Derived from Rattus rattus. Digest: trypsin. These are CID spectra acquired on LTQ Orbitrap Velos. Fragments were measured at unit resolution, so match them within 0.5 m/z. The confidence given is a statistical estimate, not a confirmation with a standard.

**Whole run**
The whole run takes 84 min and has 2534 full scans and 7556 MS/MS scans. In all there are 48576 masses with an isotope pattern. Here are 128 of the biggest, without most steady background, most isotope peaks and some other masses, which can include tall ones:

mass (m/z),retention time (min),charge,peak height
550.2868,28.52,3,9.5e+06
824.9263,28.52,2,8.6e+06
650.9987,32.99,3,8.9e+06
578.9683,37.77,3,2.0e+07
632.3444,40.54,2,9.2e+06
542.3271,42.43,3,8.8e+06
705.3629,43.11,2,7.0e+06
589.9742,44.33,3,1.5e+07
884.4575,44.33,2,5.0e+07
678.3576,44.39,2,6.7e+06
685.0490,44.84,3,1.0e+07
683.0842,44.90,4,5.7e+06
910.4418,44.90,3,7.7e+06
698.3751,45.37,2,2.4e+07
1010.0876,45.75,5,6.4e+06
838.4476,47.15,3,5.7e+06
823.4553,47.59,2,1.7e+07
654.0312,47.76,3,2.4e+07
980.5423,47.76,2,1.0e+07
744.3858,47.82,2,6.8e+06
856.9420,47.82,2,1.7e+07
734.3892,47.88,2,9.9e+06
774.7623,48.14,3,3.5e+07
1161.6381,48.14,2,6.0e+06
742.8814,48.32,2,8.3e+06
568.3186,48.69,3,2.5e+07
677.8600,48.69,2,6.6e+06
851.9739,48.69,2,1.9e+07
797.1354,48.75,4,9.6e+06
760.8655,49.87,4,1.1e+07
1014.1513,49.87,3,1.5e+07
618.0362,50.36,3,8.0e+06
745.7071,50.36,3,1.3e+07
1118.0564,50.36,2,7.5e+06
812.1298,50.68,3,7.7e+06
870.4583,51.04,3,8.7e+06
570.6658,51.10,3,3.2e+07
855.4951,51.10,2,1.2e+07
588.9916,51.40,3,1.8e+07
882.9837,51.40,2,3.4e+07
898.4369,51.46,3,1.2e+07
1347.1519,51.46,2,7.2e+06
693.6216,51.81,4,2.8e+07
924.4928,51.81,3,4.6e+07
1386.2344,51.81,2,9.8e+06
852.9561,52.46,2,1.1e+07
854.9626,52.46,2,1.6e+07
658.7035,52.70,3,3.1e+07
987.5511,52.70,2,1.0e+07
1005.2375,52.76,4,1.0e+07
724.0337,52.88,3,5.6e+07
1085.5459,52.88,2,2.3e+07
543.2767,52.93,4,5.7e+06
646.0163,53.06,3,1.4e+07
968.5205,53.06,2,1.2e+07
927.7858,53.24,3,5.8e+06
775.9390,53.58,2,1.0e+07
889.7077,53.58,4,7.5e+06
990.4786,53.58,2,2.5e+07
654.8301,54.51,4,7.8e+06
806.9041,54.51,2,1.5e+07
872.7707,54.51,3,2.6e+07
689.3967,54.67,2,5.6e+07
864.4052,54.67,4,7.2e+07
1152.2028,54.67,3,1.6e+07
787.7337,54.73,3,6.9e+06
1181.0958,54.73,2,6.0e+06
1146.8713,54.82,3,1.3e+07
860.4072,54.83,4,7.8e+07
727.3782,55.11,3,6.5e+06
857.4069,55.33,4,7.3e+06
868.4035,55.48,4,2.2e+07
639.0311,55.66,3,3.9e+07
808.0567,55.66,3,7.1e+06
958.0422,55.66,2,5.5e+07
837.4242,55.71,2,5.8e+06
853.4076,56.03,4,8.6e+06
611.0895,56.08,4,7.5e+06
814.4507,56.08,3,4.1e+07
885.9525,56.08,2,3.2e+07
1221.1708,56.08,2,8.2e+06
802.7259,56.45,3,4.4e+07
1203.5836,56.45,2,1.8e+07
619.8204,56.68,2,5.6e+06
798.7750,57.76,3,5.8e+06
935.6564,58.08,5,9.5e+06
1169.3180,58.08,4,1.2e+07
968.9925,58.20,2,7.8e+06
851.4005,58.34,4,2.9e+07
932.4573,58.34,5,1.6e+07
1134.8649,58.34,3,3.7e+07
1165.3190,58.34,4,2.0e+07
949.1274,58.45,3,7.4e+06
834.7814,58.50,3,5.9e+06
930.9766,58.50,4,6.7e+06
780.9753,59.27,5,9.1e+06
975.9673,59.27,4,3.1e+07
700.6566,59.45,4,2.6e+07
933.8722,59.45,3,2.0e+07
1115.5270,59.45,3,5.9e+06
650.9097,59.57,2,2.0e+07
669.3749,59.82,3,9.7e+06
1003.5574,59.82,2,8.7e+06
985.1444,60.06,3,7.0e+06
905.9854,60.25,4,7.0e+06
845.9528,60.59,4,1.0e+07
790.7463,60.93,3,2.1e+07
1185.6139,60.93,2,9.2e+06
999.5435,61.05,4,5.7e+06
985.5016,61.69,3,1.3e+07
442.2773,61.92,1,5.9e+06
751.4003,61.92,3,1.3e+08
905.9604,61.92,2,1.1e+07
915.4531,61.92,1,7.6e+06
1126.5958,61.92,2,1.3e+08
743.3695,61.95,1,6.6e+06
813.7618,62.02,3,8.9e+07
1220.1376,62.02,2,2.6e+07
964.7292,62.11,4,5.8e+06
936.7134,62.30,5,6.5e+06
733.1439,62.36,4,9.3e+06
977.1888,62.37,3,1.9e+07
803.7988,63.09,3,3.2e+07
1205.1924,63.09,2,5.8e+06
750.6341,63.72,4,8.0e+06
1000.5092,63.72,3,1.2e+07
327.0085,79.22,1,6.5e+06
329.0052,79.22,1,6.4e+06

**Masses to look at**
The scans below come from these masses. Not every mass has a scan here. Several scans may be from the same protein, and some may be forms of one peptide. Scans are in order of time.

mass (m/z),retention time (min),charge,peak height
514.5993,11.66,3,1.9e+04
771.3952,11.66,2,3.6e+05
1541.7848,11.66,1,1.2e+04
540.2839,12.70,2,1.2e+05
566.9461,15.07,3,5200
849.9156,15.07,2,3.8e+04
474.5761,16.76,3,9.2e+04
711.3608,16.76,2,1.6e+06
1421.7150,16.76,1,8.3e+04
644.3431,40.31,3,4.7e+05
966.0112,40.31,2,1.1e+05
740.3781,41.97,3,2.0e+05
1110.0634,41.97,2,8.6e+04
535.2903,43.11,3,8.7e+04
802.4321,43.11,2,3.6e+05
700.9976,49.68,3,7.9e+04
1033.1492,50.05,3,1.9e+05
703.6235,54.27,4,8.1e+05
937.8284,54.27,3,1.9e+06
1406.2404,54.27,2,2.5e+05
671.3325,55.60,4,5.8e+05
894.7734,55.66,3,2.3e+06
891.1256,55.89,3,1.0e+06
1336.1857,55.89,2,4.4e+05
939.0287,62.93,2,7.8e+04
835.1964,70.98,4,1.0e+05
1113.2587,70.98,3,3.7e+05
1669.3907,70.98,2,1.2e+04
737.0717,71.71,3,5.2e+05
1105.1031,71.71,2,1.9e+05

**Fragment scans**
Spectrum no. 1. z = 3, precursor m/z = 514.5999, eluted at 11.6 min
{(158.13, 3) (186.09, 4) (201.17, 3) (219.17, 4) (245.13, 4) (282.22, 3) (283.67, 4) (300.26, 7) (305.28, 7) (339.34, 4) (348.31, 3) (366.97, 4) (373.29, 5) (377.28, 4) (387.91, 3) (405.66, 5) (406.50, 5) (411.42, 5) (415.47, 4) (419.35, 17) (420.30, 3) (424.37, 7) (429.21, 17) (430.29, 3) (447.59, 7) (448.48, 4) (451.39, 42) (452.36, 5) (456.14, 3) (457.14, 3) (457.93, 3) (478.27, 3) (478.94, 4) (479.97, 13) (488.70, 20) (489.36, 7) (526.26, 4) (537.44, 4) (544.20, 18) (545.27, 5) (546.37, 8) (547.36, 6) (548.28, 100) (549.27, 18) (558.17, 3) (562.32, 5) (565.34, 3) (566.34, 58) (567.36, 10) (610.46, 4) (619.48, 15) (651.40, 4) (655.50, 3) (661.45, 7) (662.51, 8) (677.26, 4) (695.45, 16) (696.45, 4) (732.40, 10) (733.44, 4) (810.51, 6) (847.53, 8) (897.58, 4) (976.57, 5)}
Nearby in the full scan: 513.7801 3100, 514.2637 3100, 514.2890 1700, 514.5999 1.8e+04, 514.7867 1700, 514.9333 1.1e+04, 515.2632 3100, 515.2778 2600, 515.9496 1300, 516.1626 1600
Candidate: (+304.21)-NEPSDEDK(+304.21), 0.99
Protein: Heme-binding protein 2 (Hebp2, A6JPA3, Rattus norvegicus)
What each peak is:
419.35 b_1
420.30 b_1+i
424.37 b_5^2
451.39 y_1
452.36 y_1+i
479.97 b_6-H2O^2
488.70 b_6^2
546.37 b_7^2
548.28 b_2
549.27 b_2+i
562.32 y_7^2
566.34 y_2
567.36 y_2+i
695.45 y_3
696.45 y_3+i
732.40 b_4
733.44 b_4+i
810.51 y_4
847.53 b_5
897.58 y_5

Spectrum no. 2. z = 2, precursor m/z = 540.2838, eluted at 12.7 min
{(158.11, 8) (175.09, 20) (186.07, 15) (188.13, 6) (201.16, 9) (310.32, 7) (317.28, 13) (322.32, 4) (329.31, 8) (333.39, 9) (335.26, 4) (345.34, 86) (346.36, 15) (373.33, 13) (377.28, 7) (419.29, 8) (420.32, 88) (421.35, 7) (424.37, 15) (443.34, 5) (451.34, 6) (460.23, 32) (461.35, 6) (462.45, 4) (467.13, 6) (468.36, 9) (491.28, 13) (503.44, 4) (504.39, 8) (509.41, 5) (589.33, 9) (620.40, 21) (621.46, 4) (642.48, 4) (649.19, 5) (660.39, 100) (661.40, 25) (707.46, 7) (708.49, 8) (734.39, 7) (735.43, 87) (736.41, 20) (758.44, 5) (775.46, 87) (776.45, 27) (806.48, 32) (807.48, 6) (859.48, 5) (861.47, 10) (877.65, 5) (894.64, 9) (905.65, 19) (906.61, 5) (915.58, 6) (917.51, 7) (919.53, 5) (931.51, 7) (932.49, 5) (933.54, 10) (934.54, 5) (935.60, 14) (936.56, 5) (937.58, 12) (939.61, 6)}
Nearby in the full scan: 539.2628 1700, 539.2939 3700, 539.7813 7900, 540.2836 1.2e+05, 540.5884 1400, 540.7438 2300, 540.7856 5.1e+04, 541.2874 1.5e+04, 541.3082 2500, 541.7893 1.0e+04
Candidate: (+304.21)-DAEDAVR, 0.90
Protein: Serine/arginine-rich splicing factor 7 (Srsf7, A6H9R6, Rattus norvegicus)
What each peak is:
158.11 y_1-NH3
175.09 y_1
345.34 y_3
420.32 b_1
421.35 b_1+i
443.34 y_4-NH3
460.23 y_4
461.35 y_4+i
491.28 b_2
589.33 y_5
620.40 b_3
621.46 b_3+i
642.48 y_6-H2O
660.39 y_6
661.40 y_6+i
707.46 a_4
735.43 b_4
736.41 b_4+i
806.48 b_5
807.48 b_5+i
905.65 b_6
906.61 b_6+i

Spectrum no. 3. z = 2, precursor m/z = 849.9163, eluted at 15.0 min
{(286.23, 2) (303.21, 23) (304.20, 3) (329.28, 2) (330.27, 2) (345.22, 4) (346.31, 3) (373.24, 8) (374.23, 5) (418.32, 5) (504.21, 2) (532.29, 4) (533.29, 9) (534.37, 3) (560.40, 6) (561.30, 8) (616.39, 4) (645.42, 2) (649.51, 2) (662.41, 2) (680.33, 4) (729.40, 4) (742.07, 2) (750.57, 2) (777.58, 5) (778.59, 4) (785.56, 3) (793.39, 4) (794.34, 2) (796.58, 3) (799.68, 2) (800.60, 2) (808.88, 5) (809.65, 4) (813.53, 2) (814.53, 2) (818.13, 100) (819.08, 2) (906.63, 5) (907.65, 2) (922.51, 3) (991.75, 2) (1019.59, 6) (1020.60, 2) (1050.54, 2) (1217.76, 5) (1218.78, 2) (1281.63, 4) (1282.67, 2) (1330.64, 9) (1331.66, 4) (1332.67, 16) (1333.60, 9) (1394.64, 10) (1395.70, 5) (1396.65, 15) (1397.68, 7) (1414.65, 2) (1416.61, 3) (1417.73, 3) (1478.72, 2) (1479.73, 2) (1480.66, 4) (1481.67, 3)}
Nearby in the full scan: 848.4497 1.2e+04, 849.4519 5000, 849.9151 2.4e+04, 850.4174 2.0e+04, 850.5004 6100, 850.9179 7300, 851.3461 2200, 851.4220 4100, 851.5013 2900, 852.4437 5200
Candidate: (+42.01)-SSK(+304.21)QEIM(+15.99)DDQR, 0.99
Protein: ESF1 homolog (Esf1, Q76MT4, Rattus norvegicus)
What each peak is:
303.21 y_2
418.32 y_3
533.29 y_4
534.37 y_4+i
649.51 b_3
680.33 y_5
777.58 b_4
785.56 y_10^2
793.39 y_6
794.34 y_6+i
906.63 b_5
907.65 b_5+i
922.51 y_7
1019.59 b_6
1020.60 b_6+i
1050.54 y_8
1281.63 b_8
1282.67 b_8+i
1396.65 b_9
1397.68 b_9+i

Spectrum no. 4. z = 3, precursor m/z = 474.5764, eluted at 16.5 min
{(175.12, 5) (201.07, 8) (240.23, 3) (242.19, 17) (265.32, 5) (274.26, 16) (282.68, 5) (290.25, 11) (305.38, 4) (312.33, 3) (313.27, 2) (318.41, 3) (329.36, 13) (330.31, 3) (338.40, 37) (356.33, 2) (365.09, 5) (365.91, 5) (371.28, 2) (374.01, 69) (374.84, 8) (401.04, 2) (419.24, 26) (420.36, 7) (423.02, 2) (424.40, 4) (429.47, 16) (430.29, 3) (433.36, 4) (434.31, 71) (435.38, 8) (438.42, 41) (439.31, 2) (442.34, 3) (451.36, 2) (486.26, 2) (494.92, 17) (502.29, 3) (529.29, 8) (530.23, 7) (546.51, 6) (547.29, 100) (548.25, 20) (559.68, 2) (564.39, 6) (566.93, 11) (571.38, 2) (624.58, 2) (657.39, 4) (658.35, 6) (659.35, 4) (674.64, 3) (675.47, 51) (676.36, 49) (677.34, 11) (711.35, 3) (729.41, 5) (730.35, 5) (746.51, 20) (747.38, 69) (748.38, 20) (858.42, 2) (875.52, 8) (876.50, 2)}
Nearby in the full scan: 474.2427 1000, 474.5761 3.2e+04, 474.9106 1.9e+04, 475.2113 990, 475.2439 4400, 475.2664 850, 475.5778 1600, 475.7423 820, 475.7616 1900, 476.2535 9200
Candidate: (+304.21)-ELQAEQEDR, 0.99
Protein: Vigilin (Hdlbp, Q9Z1A6, Rattus norvegicus)
What each peak is:
175.12 y_1
274.26 y_4^2
290.25 y_2
338.40 b_3^2 or y_5^2
374.01 b_4^2
419.24 y_3
420.36 y_3+i
429.47 b_5-H2O^2 or y_7-H2O^2
434.31 b_1
435.38 b_1+i
438.42 y_7^2 or b_5^2
494.92 y_8^2
502.29 b_6^2
529.29 y_4-H2O or b_2-H2O
547.29 y_4
548.25 y_4+i
566.93 b_7^2
675.47 b_3
746.51 b_4
747.38 y_6
748.38 y_6+i

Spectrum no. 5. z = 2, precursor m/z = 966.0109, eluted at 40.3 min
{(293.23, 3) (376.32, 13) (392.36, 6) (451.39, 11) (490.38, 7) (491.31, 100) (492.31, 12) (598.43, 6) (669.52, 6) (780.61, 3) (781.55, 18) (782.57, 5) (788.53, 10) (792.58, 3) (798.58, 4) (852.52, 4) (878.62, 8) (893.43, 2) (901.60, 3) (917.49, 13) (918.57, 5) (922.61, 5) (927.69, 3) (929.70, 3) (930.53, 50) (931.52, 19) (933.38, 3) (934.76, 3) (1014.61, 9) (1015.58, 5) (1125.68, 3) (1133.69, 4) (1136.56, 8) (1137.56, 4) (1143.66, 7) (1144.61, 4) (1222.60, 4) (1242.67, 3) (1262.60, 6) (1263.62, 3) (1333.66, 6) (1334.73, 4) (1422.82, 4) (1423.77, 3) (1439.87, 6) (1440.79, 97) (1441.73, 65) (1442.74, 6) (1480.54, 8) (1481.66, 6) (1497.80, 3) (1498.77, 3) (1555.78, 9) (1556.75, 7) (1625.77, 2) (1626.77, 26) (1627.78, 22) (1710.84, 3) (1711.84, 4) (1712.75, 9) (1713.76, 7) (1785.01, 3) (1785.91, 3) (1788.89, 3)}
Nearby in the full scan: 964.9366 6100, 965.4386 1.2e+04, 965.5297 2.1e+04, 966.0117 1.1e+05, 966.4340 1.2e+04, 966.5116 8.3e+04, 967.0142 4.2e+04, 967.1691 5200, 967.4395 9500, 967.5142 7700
Candidate: (+304.21)-ADPTVESEEAFK(+304.21), 0.99
Protein: Mortality factor 4-like protein 2 (Morf4l2, Q6QI89, Rattus norvegicus)
What each peak is:
376.32 b_1
451.39 y_1
491.31 b_2
492.31 b_2+i
598.43 y_2
669.52 y_3
781.55 y_4-NH3
782.57 y_4-NH3+i
788.53 b_5
798.58 y_4
917.49 b_6
918.57 b_6+i
927.69 y_5
1014.61 y_6
1015.58 y_6+i
1125.68 y_7-H2O
1133.69 b_8
1143.66 y_7
1144.61 y_7+i
1242.67 y_8
1262.60 b_9
1263.62 b_9+i
1333.66 b_10
1334.73 b_10+i
1422.82 y_10-H2O
1440.79 y_10
1441.73 y_10+i
1555.78 y_11
1556.75 y_11+i

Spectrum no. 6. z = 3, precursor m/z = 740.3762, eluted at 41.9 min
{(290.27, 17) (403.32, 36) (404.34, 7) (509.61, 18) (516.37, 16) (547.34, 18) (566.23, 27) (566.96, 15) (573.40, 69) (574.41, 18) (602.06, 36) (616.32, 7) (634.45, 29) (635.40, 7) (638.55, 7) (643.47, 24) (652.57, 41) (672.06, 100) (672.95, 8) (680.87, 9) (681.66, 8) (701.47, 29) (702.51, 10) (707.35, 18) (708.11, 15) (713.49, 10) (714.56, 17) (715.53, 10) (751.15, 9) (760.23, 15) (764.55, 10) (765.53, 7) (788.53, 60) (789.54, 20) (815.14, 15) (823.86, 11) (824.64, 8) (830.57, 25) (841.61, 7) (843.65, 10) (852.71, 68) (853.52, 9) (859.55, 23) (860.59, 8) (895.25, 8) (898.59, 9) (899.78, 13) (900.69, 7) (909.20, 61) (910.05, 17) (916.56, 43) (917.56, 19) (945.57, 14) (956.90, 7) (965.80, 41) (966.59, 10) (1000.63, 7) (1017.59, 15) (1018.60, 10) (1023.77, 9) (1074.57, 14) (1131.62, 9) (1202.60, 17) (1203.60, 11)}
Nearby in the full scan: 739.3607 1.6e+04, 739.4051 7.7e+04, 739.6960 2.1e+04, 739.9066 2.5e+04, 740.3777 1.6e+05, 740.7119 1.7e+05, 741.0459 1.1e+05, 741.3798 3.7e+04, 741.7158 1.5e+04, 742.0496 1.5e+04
Candidate: (+304.21)-NQSPVDEGATGASQGLLDR, 0.99
Protein: Syndecan-1 (Sdc1, P26260, Rattus norvegicus)
What each peak is:
290.27 y_2
403.32 y_3
404.34 y_3+i
509.61 y_10^2
516.37 y_4
547.34 b_2
573.40 y_5
574.41 y_5+i
602.06 b_9^2
616.32 b_3-H2O
634.45 b_3
635.40 b_3+i
643.47 b_10-H2O^2
652.57 b_10^2
672.06 b_11-H2O^2
680.87 b_11^2
701.47 y_6
702.51 y_6+i
713.49 b_4-H2O
751.15 b_13-H2O^2
760.23 b_13^2
788.53 y_7
789.54 y_7+i
815.14 b_14-H2O^2
830.57 b_5
841.61 y_8-H2O
843.65 b_15-H2O^2
852.71 b_15^2
859.55 y_8
860.59 y_8+i
898.59 y_9-H2O
909.20 b_16^2
916.56 y_9
917.56 y_9+i
945.57 b_6
965.80 b_17^2
1000.63 y_10-NH3
1017.59 y_10
1018.60 y_10+i
1074.57 b_7
1131.62 b_8
1202.60 b_9
1203.60 b_9+i

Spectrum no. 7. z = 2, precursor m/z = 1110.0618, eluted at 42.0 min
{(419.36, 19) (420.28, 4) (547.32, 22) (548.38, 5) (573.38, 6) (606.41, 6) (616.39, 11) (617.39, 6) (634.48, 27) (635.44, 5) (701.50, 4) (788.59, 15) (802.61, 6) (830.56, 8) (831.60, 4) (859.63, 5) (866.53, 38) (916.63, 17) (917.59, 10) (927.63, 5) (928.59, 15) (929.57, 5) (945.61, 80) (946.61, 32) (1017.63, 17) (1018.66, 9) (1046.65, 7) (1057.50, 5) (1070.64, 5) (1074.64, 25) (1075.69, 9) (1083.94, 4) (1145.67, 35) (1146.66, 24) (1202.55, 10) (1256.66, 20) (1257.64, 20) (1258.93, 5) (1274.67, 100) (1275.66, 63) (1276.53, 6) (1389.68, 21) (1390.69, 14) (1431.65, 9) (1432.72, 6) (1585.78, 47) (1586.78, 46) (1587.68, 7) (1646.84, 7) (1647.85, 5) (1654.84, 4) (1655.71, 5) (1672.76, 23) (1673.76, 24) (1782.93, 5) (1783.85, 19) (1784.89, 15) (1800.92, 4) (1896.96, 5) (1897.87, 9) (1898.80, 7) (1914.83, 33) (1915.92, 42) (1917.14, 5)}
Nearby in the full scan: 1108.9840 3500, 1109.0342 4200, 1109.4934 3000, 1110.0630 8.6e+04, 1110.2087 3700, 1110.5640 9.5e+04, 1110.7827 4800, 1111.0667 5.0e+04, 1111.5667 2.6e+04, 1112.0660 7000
Same neutral mass as scan 6, at another charge and at about the same time. The peaks in common include scan 6's b_6, b_7, b_9, y_6, y_7, y_8, y_9 and y_10.
Candidate: (+304.21)-NQSPVDEGATGASQGLLDR, 0.99
Protein: Syndecan-1 (Sdc1, P26260, Rattus norvegicus)
What each peak is:
419.36 b_1
420.28 b_1+i
547.32 b_2
548.38 b_2+i
606.41 a_3
616.39 b_3-H2O
634.48 b_3
635.44 b_3+i
701.50 y_6
788.59 y_7
802.61 a_5
830.56 b_5
831.60 b_5+i
859.63 y_8
916.63 y_9
927.63 b_6-H2O
928.59 b_6-NH3
929.57 b_6-NH3+i
945.61 b_6
946.61 b_6+i
1017.63 y_10
1018.66 y_10+i
1046.65 a_7
1057.50 b_7-NH3
1070.64 y_11-H2O
1074.64 b_7
1075.69 b_7+i
1145.67 y_12
1146.66 y_12+i
1202.55 b_9
1256.66 y_13-H2O
1257.64 y_13-H2O+i
1274.67 y_13
1275.66 y_13+i
1389.68 y_14
1390.69 y_14+i
1431.65 b_12
1432.72 b_12+i
1585.78 y_16
1586.78 y_16+i
1646.84 b_14
1647.85 b_14+i
1654.84 y_17-H2O
1672.76 y_17
1673.76 y_17+i
1782.93 y_18-H2O
1783.85 y_18-NH3
1784.89 y_18-NH3+i
1800.92 y_18

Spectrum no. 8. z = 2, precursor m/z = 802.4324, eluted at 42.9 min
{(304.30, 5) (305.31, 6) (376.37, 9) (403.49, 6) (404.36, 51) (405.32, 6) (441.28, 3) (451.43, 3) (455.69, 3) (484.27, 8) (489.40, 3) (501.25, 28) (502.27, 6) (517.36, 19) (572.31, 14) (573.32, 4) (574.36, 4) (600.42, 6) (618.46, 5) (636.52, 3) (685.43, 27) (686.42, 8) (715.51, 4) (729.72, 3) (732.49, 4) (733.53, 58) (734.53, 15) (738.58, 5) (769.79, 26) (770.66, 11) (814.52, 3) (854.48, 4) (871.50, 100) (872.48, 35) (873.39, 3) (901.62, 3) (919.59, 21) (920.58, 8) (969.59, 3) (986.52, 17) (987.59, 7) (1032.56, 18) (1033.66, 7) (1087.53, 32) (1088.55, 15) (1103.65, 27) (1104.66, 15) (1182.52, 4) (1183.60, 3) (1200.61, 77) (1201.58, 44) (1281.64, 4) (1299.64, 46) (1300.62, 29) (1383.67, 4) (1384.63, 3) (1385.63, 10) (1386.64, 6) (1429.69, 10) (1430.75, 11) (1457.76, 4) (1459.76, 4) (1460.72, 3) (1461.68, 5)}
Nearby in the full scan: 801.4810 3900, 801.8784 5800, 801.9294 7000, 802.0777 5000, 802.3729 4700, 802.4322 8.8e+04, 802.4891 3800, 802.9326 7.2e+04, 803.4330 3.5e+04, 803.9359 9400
Candidate: (+304.21)-VLTDGELAPNDR, 0.99
Protein: RNA uridylyltransferase (Tut4, A0A8I6GFX3, Rattus norvegicus)
What each peak is:
376.37 a_1
404.36 b_1
405.32 b_1+i
484.27 y_4-NH3
489.40 a_2
501.25 y_4
502.27 y_4+i
517.36 b_2
572.31 y_5
573.32 y_5+i
600.42 b_3-H2O
618.46 b_3
685.43 y_6
686.42 y_6+i
715.51 b_4-H2O
733.53 b_4
734.53 b_4+i
814.52 y_7
854.48 y_8-NH3
871.50 y_8
872.48 y_8+i
901.62 b_6-H2O
919.59 b_6
920.58 b_6+i
986.52 y_9
987.59 y_9+i
1032.56 b_7
1033.66 b_7+i
1087.53 y_10
1088.55 y_10+i
1103.65 b_8
1104.66 b_8+i
1182.52 y_11-H2O
1200.61 y_11
1201.58 y_11+i
1429.69 b_11
1430.75 b_11+i

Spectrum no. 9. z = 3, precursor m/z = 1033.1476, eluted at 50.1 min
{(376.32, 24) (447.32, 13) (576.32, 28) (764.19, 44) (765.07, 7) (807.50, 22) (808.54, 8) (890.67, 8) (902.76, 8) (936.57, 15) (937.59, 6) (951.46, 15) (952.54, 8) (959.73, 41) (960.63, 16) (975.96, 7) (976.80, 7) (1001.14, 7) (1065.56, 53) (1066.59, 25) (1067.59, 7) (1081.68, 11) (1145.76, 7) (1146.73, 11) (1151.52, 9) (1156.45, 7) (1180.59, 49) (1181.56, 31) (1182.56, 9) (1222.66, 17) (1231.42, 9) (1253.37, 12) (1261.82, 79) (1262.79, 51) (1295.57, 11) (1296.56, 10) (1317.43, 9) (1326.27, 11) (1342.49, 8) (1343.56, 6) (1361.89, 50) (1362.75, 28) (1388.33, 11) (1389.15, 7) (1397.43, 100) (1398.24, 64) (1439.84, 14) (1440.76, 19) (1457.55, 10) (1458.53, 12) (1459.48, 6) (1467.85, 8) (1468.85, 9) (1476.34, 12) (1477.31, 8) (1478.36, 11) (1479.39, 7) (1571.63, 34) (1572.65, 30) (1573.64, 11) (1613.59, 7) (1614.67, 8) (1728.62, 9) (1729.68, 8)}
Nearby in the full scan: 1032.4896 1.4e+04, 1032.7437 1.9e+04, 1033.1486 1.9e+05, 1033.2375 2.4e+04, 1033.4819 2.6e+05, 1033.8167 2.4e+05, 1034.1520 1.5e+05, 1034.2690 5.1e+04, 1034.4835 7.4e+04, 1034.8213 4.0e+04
Candidate: (+304.21)-AAEPNSFARYDFEDDEESTIYAPR, 0.90
Protein: F-box protein 38 (Fbxo38, D3ZIK8, Rattus norvegicus)
What each peak is:
376.32 b_1
447.32 b_2
576.32 b_3
764.19 b_11^2
807.50 y_7
808.54 y_7+i
936.57 y_8
937.59 y_8+i
959.73 b_14^2
1065.56 y_9
1066.59 y_9+i
1081.68 b_16^2
1156.45 y_19^2
1180.59 y_10
1181.56 y_10+i
1261.82 y_21^2
1295.57 y_11
1326.27 y_22^2
1361.89 y_23^2
1571.63 y_13
1572.65 y_13+i

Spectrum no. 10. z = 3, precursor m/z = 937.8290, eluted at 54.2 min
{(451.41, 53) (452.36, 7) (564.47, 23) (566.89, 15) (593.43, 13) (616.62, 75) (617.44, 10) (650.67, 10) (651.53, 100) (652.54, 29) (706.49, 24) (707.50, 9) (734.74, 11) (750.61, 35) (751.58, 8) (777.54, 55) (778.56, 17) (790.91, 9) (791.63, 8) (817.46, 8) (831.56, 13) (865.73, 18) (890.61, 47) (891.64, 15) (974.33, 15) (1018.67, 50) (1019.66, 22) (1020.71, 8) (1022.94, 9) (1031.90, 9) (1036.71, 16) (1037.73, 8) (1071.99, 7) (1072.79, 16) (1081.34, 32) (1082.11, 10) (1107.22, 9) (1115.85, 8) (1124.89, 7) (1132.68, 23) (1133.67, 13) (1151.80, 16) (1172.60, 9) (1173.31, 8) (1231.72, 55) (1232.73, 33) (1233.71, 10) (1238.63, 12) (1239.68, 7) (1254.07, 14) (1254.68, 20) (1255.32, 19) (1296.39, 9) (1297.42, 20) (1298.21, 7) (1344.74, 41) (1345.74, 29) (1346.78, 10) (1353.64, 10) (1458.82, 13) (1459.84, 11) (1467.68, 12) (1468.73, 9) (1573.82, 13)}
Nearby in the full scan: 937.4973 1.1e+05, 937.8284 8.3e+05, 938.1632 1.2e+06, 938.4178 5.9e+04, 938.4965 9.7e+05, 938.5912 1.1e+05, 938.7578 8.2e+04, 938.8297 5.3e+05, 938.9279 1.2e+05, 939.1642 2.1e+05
Candidate: (+304.21)-C(+57.02)QLALQNVLNDSDNGDVSLK(+304.21), 0.99
Protein: Alpha-ketoglutarate-dependent dioxygenase FTO (Fto, Q2A121, Rattus norvegicus)
What each peak is:
451.41 y_1
452.36 y_1+i
564.47 y_2
593.43 b_2
616.62 b_8^2
651.53 y_3
652.54 y_3+i
706.49 b_3
707.50 b_3+i
734.74 y_11^2
750.61 y_4
751.58 y_4+i
777.54 b_4
778.56 b_4+i
790.91 y_12^2
865.73 y_5
890.61 b_5
891.64 b_5+i
974.33 b_15^2
1018.67 b_6
1031.90 b_16^2
1036.71 y_7
1037.73 y_7+i
1071.99 b_17-H2O^2
1081.34 b_17^2
1124.89 b_18^2
1132.68 b_7
1151.80 y_8
1231.72 b_8
1232.73 b_8+i
1238.63 y_9
1239.68 y_9+i
1344.74 b_9
1345.74 b_9+i
1353.64 y_10
1458.82 b_10
1459.84 b_10+i
1467.68 y_11
1468.73 y_11+i
1573.82 b_11

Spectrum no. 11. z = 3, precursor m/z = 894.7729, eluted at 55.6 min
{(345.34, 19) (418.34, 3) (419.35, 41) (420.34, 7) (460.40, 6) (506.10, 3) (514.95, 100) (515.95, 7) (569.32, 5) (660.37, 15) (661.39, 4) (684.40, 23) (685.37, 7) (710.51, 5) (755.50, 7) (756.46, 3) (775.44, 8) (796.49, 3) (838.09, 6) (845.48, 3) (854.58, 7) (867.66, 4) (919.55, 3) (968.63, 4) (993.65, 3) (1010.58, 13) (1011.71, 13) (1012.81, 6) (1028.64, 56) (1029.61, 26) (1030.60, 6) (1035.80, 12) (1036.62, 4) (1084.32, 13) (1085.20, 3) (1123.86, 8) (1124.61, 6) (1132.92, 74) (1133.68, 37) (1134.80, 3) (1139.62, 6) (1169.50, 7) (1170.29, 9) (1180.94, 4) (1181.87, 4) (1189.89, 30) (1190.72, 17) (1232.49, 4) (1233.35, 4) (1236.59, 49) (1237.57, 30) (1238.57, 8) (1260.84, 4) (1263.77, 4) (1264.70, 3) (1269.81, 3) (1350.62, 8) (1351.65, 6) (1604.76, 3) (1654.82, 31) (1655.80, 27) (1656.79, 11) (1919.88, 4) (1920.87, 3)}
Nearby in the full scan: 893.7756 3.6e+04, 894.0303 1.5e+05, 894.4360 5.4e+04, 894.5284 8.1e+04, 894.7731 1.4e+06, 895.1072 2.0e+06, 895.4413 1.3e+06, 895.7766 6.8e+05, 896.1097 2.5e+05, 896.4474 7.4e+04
Compared with scan 2, this peptide measures about 1602.74 Da heavier. The peaks in common include that scan's y_3, y_4 and y_6.
Candidate: (+304.21)-NPPGFAFVEFEDPRDAEDAVR, 0.99
Protein: Serine/arginine-rich splicing factor 7 (Srsf7, A6H9R6, Rattus norvegicus)
What each peak is:
345.34 y_3
419.35 b_1
420.34 b_1+i
460.40 y_4
514.95 y_9^2
660.37 y_6
661.39 y_6+i
710.51 y_12^2
775.44 y_7
867.66 b_13-H2O^2
1010.58 y_9-H2O
1028.64 y_9
1029.61 y_9+i
1035.80 y_18^2
1084.32 y_19^2
1132.92 y_20^2
1169.50 b_18^2
1263.77 b_9
1264.70 b_9+i
1654.82 b_12
1655.80 b_12+i

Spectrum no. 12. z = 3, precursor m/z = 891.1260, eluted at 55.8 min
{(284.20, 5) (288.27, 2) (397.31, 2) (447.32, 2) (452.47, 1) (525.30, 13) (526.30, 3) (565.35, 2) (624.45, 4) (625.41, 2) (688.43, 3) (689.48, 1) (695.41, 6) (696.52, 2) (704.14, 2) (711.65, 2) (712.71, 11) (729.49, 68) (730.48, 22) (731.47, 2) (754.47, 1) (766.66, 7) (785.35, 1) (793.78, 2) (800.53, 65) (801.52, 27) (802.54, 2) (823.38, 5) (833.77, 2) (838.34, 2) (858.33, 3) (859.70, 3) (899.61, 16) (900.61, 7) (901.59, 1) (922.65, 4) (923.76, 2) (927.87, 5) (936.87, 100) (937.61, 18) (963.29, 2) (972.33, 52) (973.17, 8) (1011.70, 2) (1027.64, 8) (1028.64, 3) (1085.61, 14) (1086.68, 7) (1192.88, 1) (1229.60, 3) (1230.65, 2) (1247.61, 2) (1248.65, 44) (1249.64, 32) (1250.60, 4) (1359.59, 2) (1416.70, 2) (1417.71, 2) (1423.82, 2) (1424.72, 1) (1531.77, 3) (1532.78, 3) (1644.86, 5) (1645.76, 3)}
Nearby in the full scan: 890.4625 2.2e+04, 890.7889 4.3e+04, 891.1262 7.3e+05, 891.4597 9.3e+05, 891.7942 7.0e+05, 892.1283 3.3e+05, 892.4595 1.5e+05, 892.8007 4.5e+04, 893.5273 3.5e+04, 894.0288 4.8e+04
Candidate: (+304.21)-FINNEYYPADLQVAPTQDLR, 0.99
Protein: UTP20 small subunit processome component (Utp20, F1LXT3, Rattus norvegicus)
What each peak is:
288.27 y_2
397.31 b_4^2
712.71 y_13^2
729.49 y_6
730.48 y_6+i
766.66 b_10^2
800.53 y_7
801.52 y_7+i
899.61 y_8
900.61 y_8+i
922.65 b_5
923.76 b_5+i
936.87 b_13^2
972.33 b_14^2
1027.64 y_9
1028.64 y_9+i
1085.61 b_6
1086.68 b_6+i
1248.65 b_7
1249.64 b_7+i
1423.82 y_13
1424.72 y_13+i
1531.77 b_10
1532.78 b_10+i
1644.86 b_11
1645.76 b_11+i

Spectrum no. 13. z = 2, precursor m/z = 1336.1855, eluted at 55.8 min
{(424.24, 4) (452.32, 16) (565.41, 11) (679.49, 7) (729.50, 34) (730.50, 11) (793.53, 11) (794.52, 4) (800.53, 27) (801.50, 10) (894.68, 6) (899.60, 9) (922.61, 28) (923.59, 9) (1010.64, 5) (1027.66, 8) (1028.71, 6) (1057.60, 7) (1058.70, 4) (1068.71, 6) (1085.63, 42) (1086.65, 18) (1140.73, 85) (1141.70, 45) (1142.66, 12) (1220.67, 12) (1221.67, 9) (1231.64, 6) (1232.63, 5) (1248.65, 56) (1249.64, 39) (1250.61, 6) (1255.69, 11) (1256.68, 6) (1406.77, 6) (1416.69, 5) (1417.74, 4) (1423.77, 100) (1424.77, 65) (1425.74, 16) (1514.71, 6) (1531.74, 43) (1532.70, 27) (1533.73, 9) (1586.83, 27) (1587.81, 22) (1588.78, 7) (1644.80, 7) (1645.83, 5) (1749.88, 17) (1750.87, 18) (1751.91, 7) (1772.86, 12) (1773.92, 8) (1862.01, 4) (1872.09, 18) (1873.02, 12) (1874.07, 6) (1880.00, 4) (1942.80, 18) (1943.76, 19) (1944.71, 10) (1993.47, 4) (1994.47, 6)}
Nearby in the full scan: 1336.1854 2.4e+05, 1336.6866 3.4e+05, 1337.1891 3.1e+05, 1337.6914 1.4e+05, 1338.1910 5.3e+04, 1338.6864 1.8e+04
Same neutral mass as scan 12, at another charge and at about the same time. The peaks in common include scan 12's b_7, b_10, b_11, y_6, y_7, y_8, y_9 and y_13.
Candidate: (+304.21)-FINNEYYPADLQVAPTQDLR, 0.99
Protein: UTP20 small subunit processome component (Utp20, F1LXT3, Rattus norvegicus)
What each peak is:
424.24 a_1
452.32 b_1
565.41 b_2
679.49 b_3
729.50 y_6
730.50 y_6+i
793.53 b_4
794.52 b_4+i
800.53 y_7
801.50 y_7+i
894.68 a_5
899.60 y_8
922.61 b_5
923.59 b_5+i
1010.64 y_9-NH3
1027.66 y_9
1028.71 y_9+i
1057.60 a_6
1068.71 b_6-NH3
1085.63 b_6
1086.65 b_6+i
1140.73 y_10
1141.70 y_10+i
1220.67 a_7
1231.64 b_7-NH3
1232.63 b_7-NH3+i
1248.65 b_7
1249.64 b_7+i
1255.69 y_11
1256.68 y_11+i
1406.77 y_13-NH3
1416.69 b_9
1417.74 b_9+i
1423.77 y_13
1424.77 y_13+i
1514.71 b_10-NH3
1531.74 b_10
1532.70 b_10+i
1586.83 y_14
1587.81 y_14+i
1644.80 b_11
1645.83 b_11+i
1749.88 y_15
1750.87 y_15+i
1772.86 b_12
1773.92 b_12+i
1862.01 y_16-NH3
1872.09 b_13
1873.02 b_13+i

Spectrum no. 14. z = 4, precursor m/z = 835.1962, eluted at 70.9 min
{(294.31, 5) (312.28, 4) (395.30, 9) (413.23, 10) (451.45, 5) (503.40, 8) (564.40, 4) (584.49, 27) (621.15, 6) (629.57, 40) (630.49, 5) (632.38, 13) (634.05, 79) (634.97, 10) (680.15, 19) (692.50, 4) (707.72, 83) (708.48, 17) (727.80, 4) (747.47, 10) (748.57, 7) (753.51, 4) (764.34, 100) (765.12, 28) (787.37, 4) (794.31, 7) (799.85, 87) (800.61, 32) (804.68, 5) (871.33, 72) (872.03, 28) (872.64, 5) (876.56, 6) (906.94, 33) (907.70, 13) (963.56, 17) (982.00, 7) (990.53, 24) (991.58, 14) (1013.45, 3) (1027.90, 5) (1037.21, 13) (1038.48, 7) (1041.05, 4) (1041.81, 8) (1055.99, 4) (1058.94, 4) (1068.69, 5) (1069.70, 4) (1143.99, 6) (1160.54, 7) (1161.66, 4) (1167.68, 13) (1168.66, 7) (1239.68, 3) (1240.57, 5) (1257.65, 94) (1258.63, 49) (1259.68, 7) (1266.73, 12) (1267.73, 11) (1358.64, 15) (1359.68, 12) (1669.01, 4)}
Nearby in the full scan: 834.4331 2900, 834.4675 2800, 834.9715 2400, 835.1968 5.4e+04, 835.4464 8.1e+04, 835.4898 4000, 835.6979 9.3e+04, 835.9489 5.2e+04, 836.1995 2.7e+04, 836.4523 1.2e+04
Candidate: (+304.21)-TAEFAPFVVFIAAPTITPGLNEDESLQR, 0.99
Protein: Calcium/calmodulin dependent serine protein kinase (Cask, D4A8M2, Rattus norvegicus)
What each peak is:
503.40 y_4
584.49 b_8^2
629.57 y_11^2
632.38 y_5
634.05 b_9^2
680.15 y_12^2
707.72 b_10^2
747.47 y_6
753.51 b_4
871.33 y_16^2
876.56 y_7
906.94 y_17^2
990.53 y_8
991.58 y_8+i
1041.05 b_17^2
1068.69 b_7
1069.70 b_7+i
1160.54 y_10
1161.66 y_10+i
1167.68 b_8
1168.66 b_8+i
1239.68 y_11-H2O
1240.57 y_11-NH3
1257.65 y_11
1258.63 y_11+i
1266.73 b_9
1267.73 b_9+i
1358.64 y_12
1359.68 y_12+i
1669.01 b_13

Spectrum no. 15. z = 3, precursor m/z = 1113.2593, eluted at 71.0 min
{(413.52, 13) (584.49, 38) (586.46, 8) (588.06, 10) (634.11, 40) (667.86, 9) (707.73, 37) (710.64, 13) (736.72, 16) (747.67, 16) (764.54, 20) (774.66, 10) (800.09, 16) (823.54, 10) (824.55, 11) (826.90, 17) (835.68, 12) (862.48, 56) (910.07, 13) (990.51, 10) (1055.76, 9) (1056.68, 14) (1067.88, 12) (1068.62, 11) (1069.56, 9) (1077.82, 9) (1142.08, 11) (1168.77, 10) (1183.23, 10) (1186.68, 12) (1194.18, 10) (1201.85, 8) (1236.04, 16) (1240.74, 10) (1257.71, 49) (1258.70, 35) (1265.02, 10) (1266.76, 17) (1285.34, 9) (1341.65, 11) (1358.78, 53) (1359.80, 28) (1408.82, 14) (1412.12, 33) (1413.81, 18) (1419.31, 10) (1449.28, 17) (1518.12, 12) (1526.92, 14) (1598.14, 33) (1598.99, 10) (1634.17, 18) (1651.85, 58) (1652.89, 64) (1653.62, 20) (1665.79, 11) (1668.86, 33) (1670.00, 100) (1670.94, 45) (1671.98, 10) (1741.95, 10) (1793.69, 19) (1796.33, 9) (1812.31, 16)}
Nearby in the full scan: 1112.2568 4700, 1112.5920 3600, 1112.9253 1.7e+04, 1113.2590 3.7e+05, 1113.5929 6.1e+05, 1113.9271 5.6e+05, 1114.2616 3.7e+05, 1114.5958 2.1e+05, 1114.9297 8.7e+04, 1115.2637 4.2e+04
The same neutral mass as scan 14, at another charge and at about the same time. Recurring here: scan 14's b_9, b_9^2, b_10^2, b_13, y_6, y_8, y_11 and y_12.
Candidate: (+304.21)-TAEFAPFVVFIAAPTITPGLNEDESLQR, 0.90
Protein: Calcium/calmodulin dependent serine protein kinase (Cask, D4A8M2, Rattus norvegicus)
What each peak is:
584.49 b_8^2
634.11 b_9^2
707.73 b_10^2
736.72 y_13^2
747.67 y_6
824.55 b_5
835.68 y_15^2
990.51 y_8
1068.62 b_7
1069.56 b_7+i
1240.74 y_11-NH3
1257.71 y_11
1258.70 y_11+i
1266.76 b_9
1341.65 y_12-NH3
1358.78 y_12
1359.80 y_12+i
1413.81 b_10
1526.92 b_11
1598.14 b_12
1598.99 b_12+i
1668.86 b_13
1670.00 y_15
1670.94 y_15+i

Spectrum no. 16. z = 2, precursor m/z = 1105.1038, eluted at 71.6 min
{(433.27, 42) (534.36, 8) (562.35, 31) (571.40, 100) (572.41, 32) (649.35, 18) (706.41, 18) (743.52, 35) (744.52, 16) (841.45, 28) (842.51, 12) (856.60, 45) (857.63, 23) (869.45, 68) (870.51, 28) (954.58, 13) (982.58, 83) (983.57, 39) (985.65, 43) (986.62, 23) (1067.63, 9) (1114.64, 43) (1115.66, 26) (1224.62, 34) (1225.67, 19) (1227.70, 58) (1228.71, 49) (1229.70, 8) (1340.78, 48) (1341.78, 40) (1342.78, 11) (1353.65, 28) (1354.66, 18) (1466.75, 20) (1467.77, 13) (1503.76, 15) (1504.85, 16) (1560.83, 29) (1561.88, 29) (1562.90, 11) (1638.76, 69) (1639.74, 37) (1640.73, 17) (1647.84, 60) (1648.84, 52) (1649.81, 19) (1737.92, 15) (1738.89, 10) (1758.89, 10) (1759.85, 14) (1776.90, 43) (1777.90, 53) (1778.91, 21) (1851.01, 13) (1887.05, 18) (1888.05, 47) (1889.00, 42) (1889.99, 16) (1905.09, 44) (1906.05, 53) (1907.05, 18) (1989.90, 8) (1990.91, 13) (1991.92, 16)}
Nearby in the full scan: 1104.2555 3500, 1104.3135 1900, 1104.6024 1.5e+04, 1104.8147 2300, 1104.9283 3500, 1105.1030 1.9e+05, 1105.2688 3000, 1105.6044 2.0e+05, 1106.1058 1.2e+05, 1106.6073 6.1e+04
Candidate: (+304.21)-QESGYLIEEIGDVLLAR, 0.99
Protein: Rho guanine nucleotide exchange factor 1 (Arhgef1, Q9Z1I6, Rattus norvegicus)
What each peak is:
433.27 b_1
534.36 a_2
562.35 b_2
571.40 y_5
572.41 y_5+i
649.35 b_3
706.41 b_4
743.52 y_7
744.52 y_7+i
841.45 a_5
856.60 y_8
857.63 y_8+i
869.45 b_5
870.51 b_5+i
954.58 a_6
982.58 b_6
983.57 b_6+i
985.65 y_9
986.62 y_9+i
1067.63 a_7
1114.64 y_10
1115.66 y_10+i
1224.62 b_8
1225.67 b_8+i
1227.70 y_11
1228.71 y_11+i
1340.78 y_12
1341.78 y_12+i
1353.65 b_9
1354.66 b_9+i
1466.75 b_10
1467.77 b_10+i
1503.76 y_13
1504.85 y_13+i
1560.83 y_14
1561.88 y_14+i
1638.76 b_12
1639.74 b_12+i
1647.84 y_15
1648.84 y_15+i
1737.92 b_13
1738.89 b_13+i
1758.89 y_16-H2O
1759.85 y_16-NH3
1776.90 y_16
1777.90 y_16+i
1851.01 b_14

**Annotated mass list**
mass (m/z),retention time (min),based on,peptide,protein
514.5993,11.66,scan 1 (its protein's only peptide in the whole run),(+304.21)-NEPSDEDK(+304.21),Hebp2 (rests on one peptide)
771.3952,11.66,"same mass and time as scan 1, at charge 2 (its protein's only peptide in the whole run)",(+304.21)-NEPSDEDK(+304.21),Hebp2 (rests on one peptide)
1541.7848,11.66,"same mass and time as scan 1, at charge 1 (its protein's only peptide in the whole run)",(+304.21)-NEPSDEDK(+304.21),Hebp2 (rests on one peptide)
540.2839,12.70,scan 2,(+304.21)-DAEDAVR,Srsf7
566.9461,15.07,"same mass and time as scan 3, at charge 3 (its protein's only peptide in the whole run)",(+42.01)-SSK(+304.21)QEIM(+15.99)DDQR,Esf1 (rests on one peptide)
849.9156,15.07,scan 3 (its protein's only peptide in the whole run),(+42.01)-SSK(+304.21)QEIM(+15.99)DDQR,Esf1 (rests on one peptide)
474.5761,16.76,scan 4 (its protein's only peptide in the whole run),(+304.21)-ELQAEQEDR,Hdlbp (rests on one peptide)
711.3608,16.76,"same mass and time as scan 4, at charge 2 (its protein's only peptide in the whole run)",(+304.21)-ELQAEQEDR,Hdlbp (rests on one peptide)
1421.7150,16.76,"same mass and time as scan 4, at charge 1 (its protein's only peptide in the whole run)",(+304.21)-ELQAEQEDR,Hdlbp (rests on one peptide)
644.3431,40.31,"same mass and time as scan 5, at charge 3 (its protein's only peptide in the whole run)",(+304.21)-ADPTVESEEAFK(+304.21),Morf4l2 (rests on one peptide)
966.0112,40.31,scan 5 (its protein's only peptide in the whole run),(+304.21)-ADPTVESEEAFK(+304.21),Morf4l2 (rests on one peptide)
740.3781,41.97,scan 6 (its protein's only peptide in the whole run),(+304.21)-NQSPVDEGATGASQGLLDR,Sdc1 (rests on one peptide)
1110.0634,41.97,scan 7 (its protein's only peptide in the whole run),(+304.21)-NQSPVDEGATGASQGLLDR,Sdc1 (rests on one peptide)
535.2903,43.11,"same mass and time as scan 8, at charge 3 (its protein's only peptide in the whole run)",(+304.21)-VLTDGELAPNDR,Tut4 (rests on one peptide)
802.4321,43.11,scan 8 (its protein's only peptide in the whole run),(+304.21)-VLTDGELAPNDR,Tut4 (rests on one peptide)
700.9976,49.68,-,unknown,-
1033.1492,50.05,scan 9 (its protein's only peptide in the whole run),(+304.21)-AAEPNSFARYDFEDDEESTIYAPR,Fbxo38 (rests on one peptide)
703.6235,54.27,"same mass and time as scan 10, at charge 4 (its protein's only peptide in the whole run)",(+304.21)-C(+57.02)QLALQNVLNDSDNGDVSLK(+304.21),Fto (rests on one peptide)
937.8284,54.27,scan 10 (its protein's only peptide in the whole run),(+304.21)-C(+57.02)QLALQNVLNDSDNGDVSLK(+304.21),Fto (rests on one peptide)
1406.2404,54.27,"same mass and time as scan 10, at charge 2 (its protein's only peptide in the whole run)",(+304.21)-C(+57.02)QLALQNVLNDSDNGDVSLK(+304.21),Fto (rests on one peptide)
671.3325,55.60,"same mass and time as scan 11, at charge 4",(+304.21)-NPPGFAFVEFEDPRDAEDAVR,Srsf7
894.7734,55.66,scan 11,(+304.21)-NPPGFAFVEFEDPRDAEDAVR,Srsf7
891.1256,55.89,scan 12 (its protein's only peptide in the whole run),(+304.21)-FINNEYYPADLQVAPTQDLR,Utp20 (rests on one peptide)
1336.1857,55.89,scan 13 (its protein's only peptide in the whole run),(+304.21)-FINNEYYPADLQVAPTQDLR,Utp20 (rests on one peptide)
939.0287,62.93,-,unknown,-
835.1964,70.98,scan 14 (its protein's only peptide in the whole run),(+304.21)-TAEFAPFVVFIAAPTITPGLNEDESLQR,Cask (rests on one peptide)
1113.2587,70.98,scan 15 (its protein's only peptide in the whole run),(+304.21)-TAEFAPFVVFIAAPTITPGLNEDESLQR,Cask (rests on one peptide)
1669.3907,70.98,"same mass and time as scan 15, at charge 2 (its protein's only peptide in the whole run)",(+304.21)-TAEFAPFVVFIAAPTITPGLNEDESLQR,Cask (rests on one peptide)
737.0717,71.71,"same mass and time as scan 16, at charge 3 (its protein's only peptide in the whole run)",(+304.21)-QESGYLIEEIGDVLLAR,Arhgef1 (rests on one peptide)
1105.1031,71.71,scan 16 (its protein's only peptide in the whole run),(+304.21)-QESGYLIEEIGDVLLAR,Arhgef1 (rests on one peptide)

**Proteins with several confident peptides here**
- Scans 2 and 11: 2 peptides of Serine/arginine-rich splicing factor 7 (Srsf7, A6H9R6, Rattus norvegicus). These scans cover residues 45-65 of its 238 residues.